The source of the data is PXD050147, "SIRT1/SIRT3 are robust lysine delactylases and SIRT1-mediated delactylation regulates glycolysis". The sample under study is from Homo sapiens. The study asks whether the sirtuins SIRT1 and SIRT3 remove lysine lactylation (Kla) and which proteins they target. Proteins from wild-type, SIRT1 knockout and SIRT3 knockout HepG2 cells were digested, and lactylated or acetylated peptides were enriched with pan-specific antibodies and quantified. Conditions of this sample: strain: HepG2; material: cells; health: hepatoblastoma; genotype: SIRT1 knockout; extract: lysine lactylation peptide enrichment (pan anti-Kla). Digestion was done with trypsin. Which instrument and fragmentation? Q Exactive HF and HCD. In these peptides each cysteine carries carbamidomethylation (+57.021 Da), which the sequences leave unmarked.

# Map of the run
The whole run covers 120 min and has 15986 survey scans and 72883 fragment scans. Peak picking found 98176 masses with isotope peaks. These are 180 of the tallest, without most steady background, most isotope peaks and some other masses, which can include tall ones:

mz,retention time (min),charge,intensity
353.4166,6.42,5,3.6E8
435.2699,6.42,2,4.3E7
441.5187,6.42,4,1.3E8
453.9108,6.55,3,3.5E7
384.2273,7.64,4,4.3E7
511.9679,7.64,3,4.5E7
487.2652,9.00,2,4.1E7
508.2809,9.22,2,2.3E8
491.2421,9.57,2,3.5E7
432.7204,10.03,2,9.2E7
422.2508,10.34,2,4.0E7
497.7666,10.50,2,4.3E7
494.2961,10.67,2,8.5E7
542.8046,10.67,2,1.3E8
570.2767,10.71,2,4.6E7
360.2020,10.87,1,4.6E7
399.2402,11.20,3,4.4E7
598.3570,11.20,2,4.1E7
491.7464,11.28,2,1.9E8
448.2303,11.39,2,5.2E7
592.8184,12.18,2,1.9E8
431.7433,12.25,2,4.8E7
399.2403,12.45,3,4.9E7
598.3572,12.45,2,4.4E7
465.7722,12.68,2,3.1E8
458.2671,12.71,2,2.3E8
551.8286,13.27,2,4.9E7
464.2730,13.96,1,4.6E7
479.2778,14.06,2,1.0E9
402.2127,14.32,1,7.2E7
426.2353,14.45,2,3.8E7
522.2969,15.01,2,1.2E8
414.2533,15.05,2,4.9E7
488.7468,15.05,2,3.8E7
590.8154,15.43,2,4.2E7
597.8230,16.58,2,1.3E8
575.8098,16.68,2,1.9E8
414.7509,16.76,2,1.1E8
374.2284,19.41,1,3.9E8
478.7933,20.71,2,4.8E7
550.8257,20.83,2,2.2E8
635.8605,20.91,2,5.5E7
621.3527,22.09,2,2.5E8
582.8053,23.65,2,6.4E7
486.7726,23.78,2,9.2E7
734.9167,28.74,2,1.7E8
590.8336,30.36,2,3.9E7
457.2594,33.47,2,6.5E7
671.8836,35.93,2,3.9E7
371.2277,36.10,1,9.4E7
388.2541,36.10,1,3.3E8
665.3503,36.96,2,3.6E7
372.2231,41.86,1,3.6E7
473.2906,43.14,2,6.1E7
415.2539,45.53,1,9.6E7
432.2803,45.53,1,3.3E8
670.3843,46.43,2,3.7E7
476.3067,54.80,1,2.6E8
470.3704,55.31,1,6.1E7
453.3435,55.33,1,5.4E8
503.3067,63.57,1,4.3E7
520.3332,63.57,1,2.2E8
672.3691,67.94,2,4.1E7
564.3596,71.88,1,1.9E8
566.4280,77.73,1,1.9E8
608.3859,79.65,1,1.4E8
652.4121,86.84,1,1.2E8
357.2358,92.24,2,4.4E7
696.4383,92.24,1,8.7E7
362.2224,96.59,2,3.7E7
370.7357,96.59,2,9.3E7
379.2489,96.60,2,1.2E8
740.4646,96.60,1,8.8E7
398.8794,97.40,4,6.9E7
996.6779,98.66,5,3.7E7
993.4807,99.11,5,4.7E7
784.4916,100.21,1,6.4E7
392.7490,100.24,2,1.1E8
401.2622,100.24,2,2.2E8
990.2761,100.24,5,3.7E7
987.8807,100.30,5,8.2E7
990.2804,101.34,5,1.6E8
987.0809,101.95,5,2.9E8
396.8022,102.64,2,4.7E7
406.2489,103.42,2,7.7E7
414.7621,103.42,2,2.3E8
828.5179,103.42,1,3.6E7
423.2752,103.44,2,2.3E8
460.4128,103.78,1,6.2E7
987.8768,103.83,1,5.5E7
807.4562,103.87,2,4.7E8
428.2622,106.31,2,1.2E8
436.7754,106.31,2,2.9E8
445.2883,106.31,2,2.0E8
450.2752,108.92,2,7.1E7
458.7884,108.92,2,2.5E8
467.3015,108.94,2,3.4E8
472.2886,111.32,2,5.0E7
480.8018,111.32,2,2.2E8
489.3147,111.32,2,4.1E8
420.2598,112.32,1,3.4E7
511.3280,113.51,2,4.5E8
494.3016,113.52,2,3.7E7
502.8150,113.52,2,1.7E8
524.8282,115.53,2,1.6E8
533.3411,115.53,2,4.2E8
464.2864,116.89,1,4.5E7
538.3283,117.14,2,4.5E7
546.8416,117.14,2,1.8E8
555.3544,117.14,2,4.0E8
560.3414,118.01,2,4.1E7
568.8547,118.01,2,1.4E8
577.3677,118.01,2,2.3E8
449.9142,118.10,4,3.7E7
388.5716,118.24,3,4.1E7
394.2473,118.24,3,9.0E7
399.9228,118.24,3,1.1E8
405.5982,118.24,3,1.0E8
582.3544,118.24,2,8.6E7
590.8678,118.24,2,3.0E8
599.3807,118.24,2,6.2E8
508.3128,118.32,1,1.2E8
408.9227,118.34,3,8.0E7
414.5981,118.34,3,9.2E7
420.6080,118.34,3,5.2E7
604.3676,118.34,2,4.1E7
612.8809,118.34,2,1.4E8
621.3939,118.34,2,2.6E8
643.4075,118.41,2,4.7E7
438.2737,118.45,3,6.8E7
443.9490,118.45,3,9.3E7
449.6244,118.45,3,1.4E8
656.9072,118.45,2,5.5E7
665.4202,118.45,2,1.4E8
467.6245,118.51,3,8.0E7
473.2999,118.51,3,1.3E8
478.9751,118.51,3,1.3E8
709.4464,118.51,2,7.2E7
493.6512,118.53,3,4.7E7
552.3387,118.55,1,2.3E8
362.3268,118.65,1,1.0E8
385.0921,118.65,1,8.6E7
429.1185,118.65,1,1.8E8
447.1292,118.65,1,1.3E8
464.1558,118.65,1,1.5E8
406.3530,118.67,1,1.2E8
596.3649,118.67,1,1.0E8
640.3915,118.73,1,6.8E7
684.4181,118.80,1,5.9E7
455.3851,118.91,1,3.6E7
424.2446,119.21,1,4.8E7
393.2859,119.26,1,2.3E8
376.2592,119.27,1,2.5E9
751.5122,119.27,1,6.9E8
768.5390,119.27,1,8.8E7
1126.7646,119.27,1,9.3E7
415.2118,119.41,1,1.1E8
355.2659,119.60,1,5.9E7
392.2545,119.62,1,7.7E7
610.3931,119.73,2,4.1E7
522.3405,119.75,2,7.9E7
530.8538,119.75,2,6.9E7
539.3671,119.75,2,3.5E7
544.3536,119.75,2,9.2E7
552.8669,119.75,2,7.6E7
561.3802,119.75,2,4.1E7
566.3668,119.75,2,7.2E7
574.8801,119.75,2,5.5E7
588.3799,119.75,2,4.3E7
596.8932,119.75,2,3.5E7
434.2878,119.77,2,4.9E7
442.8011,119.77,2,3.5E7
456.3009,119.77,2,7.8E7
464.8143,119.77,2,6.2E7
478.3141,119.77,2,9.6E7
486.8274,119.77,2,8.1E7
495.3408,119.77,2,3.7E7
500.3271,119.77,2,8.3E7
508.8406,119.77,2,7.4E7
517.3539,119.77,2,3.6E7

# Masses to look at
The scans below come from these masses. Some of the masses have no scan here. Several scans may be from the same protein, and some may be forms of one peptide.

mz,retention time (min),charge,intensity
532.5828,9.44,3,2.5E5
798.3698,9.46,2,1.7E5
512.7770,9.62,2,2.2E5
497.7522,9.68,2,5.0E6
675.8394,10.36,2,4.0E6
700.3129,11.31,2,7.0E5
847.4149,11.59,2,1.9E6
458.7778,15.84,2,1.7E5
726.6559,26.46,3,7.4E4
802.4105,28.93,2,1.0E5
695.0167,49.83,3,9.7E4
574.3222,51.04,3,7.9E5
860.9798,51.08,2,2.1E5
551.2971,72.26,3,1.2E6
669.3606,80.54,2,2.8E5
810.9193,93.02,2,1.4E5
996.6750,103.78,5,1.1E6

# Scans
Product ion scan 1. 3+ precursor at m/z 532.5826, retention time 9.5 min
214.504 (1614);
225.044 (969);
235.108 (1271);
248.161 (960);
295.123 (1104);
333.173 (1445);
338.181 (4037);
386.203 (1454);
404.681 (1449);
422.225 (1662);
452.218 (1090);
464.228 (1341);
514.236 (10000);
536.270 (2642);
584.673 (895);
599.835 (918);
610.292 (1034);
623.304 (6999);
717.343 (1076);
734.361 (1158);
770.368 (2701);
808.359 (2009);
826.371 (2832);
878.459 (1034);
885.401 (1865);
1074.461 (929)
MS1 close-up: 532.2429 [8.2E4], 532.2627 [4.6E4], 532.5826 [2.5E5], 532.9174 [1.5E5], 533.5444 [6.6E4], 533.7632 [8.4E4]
Explained peaks: 248.16 -> y2 +TK, 422.23 -> y4 +SS, 536.27 -> y5 +N, 623.30 -> y6 +S, 770.37 -> y7 +F, 885.40 -> y8 +D, 338.18 -> b2 +K[Lactyl]H, 452.22 -> b3 +N, 610.29 -> b5 +TG, 826.37 -> b7 +TD, 808.36 -> b7-H2O, 404.68 -> b7-H2O++, 235.11 -> internal FS
Peptide matches:
* K[Lactyl]HNTGTDFSNSSTK (90%)
Source protein: Deubiquitinating protein VCPIP1 (VCPIP1, Q96JH7)

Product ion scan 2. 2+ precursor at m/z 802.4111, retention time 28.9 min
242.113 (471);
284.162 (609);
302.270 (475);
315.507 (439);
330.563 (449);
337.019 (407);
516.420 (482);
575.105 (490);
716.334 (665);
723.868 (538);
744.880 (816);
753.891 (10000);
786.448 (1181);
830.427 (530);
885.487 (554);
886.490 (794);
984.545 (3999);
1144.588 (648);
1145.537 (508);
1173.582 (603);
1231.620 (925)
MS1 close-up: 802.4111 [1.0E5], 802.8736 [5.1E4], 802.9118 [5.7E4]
Explained peaks: 786.45 -> y6, 984.55 -> y8 +PT, 1144.59 -> y9 +C, 1231.62 -> y10 +S, 284.16 -> b3-H2O
Peptide matches:
* LSTASCPTPK[Lactyl]VQSR (35%)
Source protein: Gephyrin (GPHN, Q9NQX3), if the peptide is right

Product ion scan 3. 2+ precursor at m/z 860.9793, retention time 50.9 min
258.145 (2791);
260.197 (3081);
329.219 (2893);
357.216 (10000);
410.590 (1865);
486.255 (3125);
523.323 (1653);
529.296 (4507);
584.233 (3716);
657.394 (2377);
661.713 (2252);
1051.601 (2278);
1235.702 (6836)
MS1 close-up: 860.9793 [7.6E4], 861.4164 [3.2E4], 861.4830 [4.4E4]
Explained peaks: 260.20 -> y2 +IK, 529.30 -> y5 +PGD, 657.39 -> y6 +K, 1235.70 -> y12, 258.15 -> b2 +K[Lactyl]G, 357.22 -> b3 +V, 486.26 -> b4 +E, 329.22 -> a3, 523.32 -> internal PSPIK
Peptide matches:
* K[Lactyl]GVEPSPSPIKPGDIK (40%)
Source protein: Ubiquitin recognition factor in ER-associated degradation protein 1 (UFD1, Q92890), if the peptide is right

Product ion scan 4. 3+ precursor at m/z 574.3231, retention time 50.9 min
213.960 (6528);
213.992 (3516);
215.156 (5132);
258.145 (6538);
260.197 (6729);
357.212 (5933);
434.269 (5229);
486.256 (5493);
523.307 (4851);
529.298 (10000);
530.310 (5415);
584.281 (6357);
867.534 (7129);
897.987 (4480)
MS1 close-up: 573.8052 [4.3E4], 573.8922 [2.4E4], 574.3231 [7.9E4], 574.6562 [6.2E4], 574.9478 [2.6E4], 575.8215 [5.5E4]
Explained peaks: 260.20 -> y2 +IK, 529.30 -> y5 +PGD, 867.53 -> y8 +PIK, 434.27 -> y8++, 258.15 -> b2 +K[Lactyl]G, 357.21 -> b3 +V, 486.26 -> b4 +E
Peptide matches:
* K[Lactyl]GVEPSPSPIKPGDIK (40%)
Source protein: Ubiquitin recognition factor in ER-associated degradation protein 1 (UFD1, Q92890), if the peptide is right

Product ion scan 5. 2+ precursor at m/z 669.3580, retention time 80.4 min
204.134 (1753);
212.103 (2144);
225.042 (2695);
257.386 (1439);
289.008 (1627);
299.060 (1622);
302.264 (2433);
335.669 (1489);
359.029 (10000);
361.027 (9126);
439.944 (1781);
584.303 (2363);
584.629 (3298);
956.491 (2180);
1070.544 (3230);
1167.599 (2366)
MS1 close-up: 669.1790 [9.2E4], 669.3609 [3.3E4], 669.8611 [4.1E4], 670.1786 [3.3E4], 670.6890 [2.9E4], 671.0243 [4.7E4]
Explained peaks: 204.13 -> y2 +GK, 956.49 -> y7, 1070.54 -> y8 +N, 1167.60 -> y9 +P, 584.30 -> y9++
Peptide matches:
* GIPNYEFK[Lactyl]LGK (35%)
Source protein: Ubiquitin recognition factor in ER-associated degradation protein 1 (UFD1, Q92890), if the peptide is right

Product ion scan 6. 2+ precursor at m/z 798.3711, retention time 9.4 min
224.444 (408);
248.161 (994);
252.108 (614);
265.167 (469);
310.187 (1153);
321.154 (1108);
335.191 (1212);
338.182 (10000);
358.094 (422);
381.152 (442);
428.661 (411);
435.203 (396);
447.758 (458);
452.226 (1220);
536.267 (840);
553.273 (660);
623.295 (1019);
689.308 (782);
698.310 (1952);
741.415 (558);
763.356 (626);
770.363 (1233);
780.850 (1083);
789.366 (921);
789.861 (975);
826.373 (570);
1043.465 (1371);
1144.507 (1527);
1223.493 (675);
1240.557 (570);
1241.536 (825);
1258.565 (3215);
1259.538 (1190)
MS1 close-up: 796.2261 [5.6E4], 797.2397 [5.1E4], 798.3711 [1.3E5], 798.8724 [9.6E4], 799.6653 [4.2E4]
Same neutral mass as scan 1, in a different charge state and at about the same time. Recurring here: scan 1's b2, b3, b7, y2, y5, y6 and y7.
Explained peaks: 248.16 -> y2 +TK, 335.19 -> y3 +S, 536.27 -> y5 +NS, 623.30 -> y6 +S, 770.36 -> y7 +F, 1043.47 -> y10 +GTD, 1144.51 -> y11 +T, 1258.57 -> y12 +N, 698.31 -> y13++ +H, 338.18 -> b2 +K[Lactyl]H, 452.23 -> b3 +N, 553.27 -> b4 +T, 826.37 -> b7 +GTD, 1240.56 -> y12-H2O, 1241.54 -> y12-NH3, 689.31 -> y13-H2O++, 321.15 -> b2-NH3, 435.20 -> b3-NH3, 310.19 -> a2, 789.37 -> prec-H2O++, 789.86 -> prec-NH3++, 252.11 -> internal HN
Peptide matches:
* K[Lactyl]HNTGTDFSNSSTK (90%)
Source protein: Deubiquitinating protein VCPIP1 (VCPIP1, Q96JH7)

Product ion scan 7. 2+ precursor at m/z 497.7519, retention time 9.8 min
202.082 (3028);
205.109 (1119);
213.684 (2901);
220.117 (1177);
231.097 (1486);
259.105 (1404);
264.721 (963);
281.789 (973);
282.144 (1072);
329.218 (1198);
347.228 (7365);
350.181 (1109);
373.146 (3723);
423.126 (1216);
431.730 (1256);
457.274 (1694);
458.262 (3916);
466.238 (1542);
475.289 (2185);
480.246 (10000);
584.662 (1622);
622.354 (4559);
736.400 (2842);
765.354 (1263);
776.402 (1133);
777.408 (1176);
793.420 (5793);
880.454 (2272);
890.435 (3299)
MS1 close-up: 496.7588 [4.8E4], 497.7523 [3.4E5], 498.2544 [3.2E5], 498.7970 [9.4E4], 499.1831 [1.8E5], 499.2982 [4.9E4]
Explained peaks: 347.23 -> y2 +K[Lactyl]K, 475.29 -> y3 +Q, 622.35 -> y4 +F, 736.40 -> y5 +N, 793.42 -> y6 +G, 880.45 -> y7 +S, 202.08 -> b2 +NS, 259.11 -> b3 +G, 373.15 -> b4 +N, 329.22 -> y2-H2O, 457.27 -> y3-H2O, 458.26 -> y3-NH3, 776.40 -> y6-NH3, 431.73 -> y7-H2O++
Peptide matches:
* NSGNFQK[Lactyl]K (60%)
* NSGNFQKK[Lactyl] (25%)
Source protein: ATP-dependent DNA helicase Q1 (RECQL, P46063)

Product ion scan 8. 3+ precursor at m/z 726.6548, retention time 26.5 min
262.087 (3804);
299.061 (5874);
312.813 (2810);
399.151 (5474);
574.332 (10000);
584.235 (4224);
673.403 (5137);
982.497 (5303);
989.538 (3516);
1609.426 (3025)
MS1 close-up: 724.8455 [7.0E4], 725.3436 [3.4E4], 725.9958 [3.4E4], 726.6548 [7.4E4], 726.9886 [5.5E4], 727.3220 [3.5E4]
Explained peaks: 574.33 -> y4, 673.40 -> y5 +V, 989.54 -> y8 +TSQ, 262.09 -> b2 +TC
Peptide matches:
* TCTYEGCSETTSQVAK[Lactyl]QR (40%)
Source protein: Regulatory factor X-associated protein (RFXAP, O00287), if the peptide is right

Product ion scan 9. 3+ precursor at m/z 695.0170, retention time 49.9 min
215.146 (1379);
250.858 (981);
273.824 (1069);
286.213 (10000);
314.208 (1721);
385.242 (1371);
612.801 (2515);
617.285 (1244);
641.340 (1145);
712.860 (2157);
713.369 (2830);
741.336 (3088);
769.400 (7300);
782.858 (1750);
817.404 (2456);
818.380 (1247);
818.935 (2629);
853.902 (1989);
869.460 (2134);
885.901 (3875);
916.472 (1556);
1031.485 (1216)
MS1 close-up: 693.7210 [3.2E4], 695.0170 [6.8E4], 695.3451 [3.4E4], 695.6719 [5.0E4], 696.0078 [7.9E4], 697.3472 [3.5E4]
Explained peaks: 612.80 -> y11++, 712.86 -> y12++ +K[Lactyl], 769.40 -> y13++ +L, 818.94 -> y14++ +V, 869.46 -> y15++ +T, 314.21 -> internal TVL, 713.37 -> y12++ M+1
Peptide matches:
* DTETVLK[Lactyl]TTGYSDRPTAR (40%)
Source protein: ADP-ribosylation factor GTPase-activating protein 3 (ARFGAP3, Q9NP61), if the peptide is right

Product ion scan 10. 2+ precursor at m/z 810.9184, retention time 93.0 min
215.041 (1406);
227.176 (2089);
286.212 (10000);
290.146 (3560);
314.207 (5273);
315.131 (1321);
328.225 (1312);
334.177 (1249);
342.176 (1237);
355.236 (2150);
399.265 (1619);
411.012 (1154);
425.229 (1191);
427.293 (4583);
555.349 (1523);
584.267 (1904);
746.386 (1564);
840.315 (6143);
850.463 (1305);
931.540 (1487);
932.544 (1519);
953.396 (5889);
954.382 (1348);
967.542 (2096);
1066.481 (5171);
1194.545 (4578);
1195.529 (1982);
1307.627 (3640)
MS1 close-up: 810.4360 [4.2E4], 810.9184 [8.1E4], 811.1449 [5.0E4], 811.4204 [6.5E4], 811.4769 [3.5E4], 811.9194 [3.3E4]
Explained peaks: 290.15 -> y2 +DR, 840.32 -> y7, 953.40 -> y8 +L, 1066.48 -> y9 +L, 1194.55 -> y10 +Q, 1307.63 -> y11 +L, 314.21 -> b2 +K[Lactyl]L, 427.29 -> b3 +L, 555.35 -> b4 +Q, 286.21 -> a2, 227.18 -> internal LL, 328.23 -> internal LLT, 355.24 -> internal LLQ
Peptide matches:
* K[Lactyl]LLQLLTCSSDDR (75%)
Source protein: Nuclear receptor coactivator 3 (NCOA3, Q9Y6Q9), if the peptide is right

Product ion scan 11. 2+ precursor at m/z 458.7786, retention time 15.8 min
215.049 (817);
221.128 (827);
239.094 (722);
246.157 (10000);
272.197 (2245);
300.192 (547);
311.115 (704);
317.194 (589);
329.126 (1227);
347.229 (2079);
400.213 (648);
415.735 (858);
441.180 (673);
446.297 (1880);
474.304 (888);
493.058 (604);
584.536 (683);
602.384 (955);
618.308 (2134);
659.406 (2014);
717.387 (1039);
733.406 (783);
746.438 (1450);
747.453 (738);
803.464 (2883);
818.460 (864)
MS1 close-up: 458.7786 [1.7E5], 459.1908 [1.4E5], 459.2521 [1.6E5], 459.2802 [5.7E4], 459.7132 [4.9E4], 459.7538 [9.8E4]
Explained peaks: 347.23 -> y2 +K[Lactyl]K, 446.30 -> y3 +V, 602.38 -> y5 +GV, 659.41 -> y6 +G, 746.44 -> y7 +S, 803.46 -> y8 +G
Peptide matches:
* LGSGGVVK[Lactyl]K (80%)
* LGSGGVVKK[Lactyl] (10%)
Source protein: Deubiquitinating protein VCPIP1 (VCPIP1, Q96JH7)

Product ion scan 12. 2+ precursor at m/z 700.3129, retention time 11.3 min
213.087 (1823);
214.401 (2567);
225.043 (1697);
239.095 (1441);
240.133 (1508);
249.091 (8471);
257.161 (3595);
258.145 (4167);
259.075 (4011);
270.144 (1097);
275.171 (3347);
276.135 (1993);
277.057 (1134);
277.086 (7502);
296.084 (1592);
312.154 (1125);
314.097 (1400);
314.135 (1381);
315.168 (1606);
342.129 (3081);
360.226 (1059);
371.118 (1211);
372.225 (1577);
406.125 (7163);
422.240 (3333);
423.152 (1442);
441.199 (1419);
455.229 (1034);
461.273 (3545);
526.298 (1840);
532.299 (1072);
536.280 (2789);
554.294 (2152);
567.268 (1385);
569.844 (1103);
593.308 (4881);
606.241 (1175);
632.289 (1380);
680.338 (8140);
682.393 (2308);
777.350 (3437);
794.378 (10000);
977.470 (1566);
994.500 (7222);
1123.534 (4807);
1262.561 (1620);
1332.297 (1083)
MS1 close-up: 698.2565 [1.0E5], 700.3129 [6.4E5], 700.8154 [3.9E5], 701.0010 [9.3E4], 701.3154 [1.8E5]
Explained peaks: 275.17 -> y2 +QK, 422.24 -> y3 +F, 536.28 -> y4 +N, 593.31 -> y5 +G, 680.34 -> y6 +S, 794.38 -> y7 +N, 994.50 -> y8 +K[Lactyl], 1123.53 -> y9 +E, 277.09 -> b2 +M[Oxidation]E, 406.13 -> b3 +E, 606.24 -> b4 +K[Lactyl], 257.16 -> y2-H2O, 258.15 -> y2-NH3, 777.35 -> y7-NH3, 977.47 -> y8-NH3, 213.09 -> b2-CH4SO, 259.08 -> b2-H2O, 342.13 -> b3-CH4SO, 249.09 -> a2, 276.14 -> internal FQ, 315.17 -> internal K[Lactyl]N
Peptide matches:
* M[Oxidation]EEK[Lactyl]NSGNFQK (90%)
Source protein: ATP-dependent DNA helicase Q1 (RECQL, P46063)

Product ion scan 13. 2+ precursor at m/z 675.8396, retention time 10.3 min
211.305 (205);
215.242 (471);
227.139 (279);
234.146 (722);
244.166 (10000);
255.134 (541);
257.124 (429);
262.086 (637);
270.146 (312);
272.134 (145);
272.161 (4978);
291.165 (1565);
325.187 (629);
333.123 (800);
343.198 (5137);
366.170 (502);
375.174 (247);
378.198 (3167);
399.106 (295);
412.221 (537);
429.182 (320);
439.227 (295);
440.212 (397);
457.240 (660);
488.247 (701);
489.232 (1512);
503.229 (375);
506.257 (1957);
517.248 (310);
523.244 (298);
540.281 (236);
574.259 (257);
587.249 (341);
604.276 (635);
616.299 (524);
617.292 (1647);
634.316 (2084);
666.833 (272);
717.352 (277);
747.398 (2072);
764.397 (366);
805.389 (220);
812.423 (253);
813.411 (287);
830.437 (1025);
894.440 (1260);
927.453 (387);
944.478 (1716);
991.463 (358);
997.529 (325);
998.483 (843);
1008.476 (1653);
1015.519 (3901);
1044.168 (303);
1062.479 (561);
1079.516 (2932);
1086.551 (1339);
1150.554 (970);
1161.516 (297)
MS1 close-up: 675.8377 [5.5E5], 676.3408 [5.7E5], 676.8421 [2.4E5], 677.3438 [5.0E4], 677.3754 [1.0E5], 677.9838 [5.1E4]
Explained peaks: 234.15 -> y2 +SK, 291.17 -> y3 +G, 378.20 -> y4 +S, 506.26 -> y5 +Q, 634.32 -> y6 +Q, 747.40 -> y7 +L, 894.44 -> y8 +M[Oxidation], 1008.48 -> y9 +N, 1079.52 -> y10 +A, 1150.55 -> y11 +A, 272.16 -> b2 +K[Lactyl]A, 343.20 -> b3 +A, 457.24 -> b4 +N, 604.28 -> b5 +M[Oxidation], 717.35 -> b6 +L, 488.25 -> y5-H2O, 489.23 -> y5-NH3, 616.30 -> y6-H2O, 617.29 -> y6-NH3, 830.44 -> y8-CH4SO, 944.48 -> y9-CH4SO, 991.46 -> y9-NH3, 1015.52 -> y10-CH4SO, 1062.48 -> y10-NH3, 1086.55 -> y11-CH4SO, 255.13 -> b2-NH3, 325.19 -> b3-H2O, 439.23 -> b4-H2O, 440.21 -> b4-NH3, 540.28 -> b5-CH4SO, 587.25 -> b5-NH3, 244.17 -> a2, 666.83 -> prec-H2O++, 257.12 -> internal QQ, 262.09 -> internal NM[Oxidation], 333.12 -> internal ANM[Oxidation], 503.23 -> internal NM[Oxidation]LQ, 517.25 -> internal M[Oxidation]LQQ
Peptide matches:
* K[Lactyl]AANM[Oxidation]LQQSGSK (90%)
Source protein: ATP-dependent DNA helicase Q1 (RECQL, P46063)

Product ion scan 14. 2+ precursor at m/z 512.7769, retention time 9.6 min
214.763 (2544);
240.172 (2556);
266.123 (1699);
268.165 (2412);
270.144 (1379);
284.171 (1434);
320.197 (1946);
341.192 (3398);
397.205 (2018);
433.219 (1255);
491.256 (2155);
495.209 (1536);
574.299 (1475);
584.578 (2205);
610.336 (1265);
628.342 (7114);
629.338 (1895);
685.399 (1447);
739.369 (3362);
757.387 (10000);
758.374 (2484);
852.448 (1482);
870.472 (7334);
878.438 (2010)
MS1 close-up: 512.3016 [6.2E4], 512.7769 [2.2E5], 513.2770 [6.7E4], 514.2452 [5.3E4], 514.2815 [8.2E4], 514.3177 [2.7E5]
Explained peaks: 284.17 -> y2 +HK, 341.19 -> y3 +G, 628.34 -> y5 +SK[Lactyl], 757.39 -> y6 +E, 870.47 -> y7 +L, 268.17 -> b3 +GPL, 397.21 -> b4 +E, 878.44 -> b8, 610.34 -> y5-H2O, 739.37 -> y6-H2O, 852.45 -> y7-H2O, 240.17 -> a3
Peptide matches:
* GPLESK[Lactyl]GHK (70%)
Source protein: Nuclear receptor coactivator 3 (NCOA3, Q9Y6Q9), if the peptide is right

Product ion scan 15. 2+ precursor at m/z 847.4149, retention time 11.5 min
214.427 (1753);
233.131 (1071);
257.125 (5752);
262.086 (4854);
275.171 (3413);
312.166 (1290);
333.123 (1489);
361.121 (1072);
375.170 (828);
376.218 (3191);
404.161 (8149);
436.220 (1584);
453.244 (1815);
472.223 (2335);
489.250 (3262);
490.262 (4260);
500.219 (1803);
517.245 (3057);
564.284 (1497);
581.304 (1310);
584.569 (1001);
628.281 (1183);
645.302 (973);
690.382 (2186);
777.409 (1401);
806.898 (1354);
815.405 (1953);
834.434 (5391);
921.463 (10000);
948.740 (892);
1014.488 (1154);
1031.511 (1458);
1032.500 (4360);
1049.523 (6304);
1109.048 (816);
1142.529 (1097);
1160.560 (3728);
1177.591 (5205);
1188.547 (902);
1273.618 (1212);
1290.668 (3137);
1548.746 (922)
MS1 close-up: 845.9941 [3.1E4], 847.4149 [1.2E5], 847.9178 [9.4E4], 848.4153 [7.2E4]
Explained peaks: 275.17 -> y3 +GAK, 376.22 -> y4 +T, 490.26 -> y5 +N, 690.38 -> y6 +K[Lactyl], 777.41 -> y7 +S, 834.43 -> y8 +G, 921.46 -> y9 +S, 1049.52 -> y10 +Q, 1177.59 -> y11 +Q, 1290.67 -> y12 +L, 257.13 -> b3 +AAN, 404.16 -> b4 +M[Oxidation], 517.25 -> b5 +L, 645.30 -> b6 +Q, 1031.51 -> y10-H2O, 1032.50 -> y10-NH3, 1160.56 -> y11-NH3, 453.24 -> b5-CH4SO, 500.22 -> b5-NH3, 581.30 -> b6-CH4SO, 628.28 -> b6-NH3, 489.25 -> a5, 262.09 -> internal NM[Oxidation], 333.12 -> internal ANM[Oxidation], 375.17 -> internal NM[Oxidation]L
Peptide matches:
* AANM[Oxidation]LQQSGSK[Lactyl]NTGAK (90%)
Source protein: ATP-dependent DNA helicase Q1 (RECQL, P46063)

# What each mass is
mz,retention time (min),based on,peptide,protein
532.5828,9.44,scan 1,K[Lactyl]HNTGTDFSNSSTK,VCPIP1
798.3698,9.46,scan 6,K[Lactyl]HNTGTDFSNSSTK,VCPIP1
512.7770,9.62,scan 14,GPLESK[Lactyl]GHK (uncertain),"NCOA3, if the peptide is right"
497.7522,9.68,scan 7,NSGNFQK[Lactyl]K (site uncertain),RECQL
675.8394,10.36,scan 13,K[Lactyl]AANM[Oxidation]LQQSGSK,RECQL
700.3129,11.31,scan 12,M[Oxidation]EEK[Lactyl]NSGNFQK,RECQL
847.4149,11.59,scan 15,AANM[Oxidation]LQQSGSK[Lactyl]NTGAK,RECQL
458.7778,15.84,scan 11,LGSGGVVK[Lactyl]K (site uncertain),VCPIP1
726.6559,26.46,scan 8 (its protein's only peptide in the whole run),TCTYEGCSETTSQVAK[Lactyl]QR (only a guess),"RFXAP, if the peptide is right (rests on one peptide)"
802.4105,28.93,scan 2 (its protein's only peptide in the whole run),LSTASCPTPK[Lactyl]VQSR (only a guess),"GPHN, if the peptide is right (rests on one peptide)"
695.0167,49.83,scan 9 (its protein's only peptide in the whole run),DTETVLK[Lactyl]TTGYSDRPTAR (only a guess),"ARFGAP3, if the peptide is right (rests on one peptide)"
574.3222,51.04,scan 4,K[Lactyl]GVEPSPSPIKPGDIK (only a guess),"UFD1, if the peptide is right"
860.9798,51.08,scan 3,K[Lactyl]GVEPSPSPIKPGDIK (only a guess),"UFD1, if the peptide is right"
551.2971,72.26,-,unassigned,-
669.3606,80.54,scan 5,GIPNYEFK[Lactyl]LGK (only a guess),"UFD1, if the peptide is right"
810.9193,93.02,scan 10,K[Lactyl]LLQLLTCSSDDR (uncertain),"NCOA3, if the peptide is right"
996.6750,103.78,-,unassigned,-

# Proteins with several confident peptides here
- Scans 1, 6 and 11: 2 peptides of Deubiquitinating protein VCPIP1 (VCPIP1, Q96JH7). These scans cover residues 1006-1014 and 1053-1066 of its 1222 residues.
- Scans 7, 12, 13 and 15: 4 peptides of ATP-dependent DNA helicase Q1 (RECQL, P46063). These scans cover residues 615-642 of its 649 residues.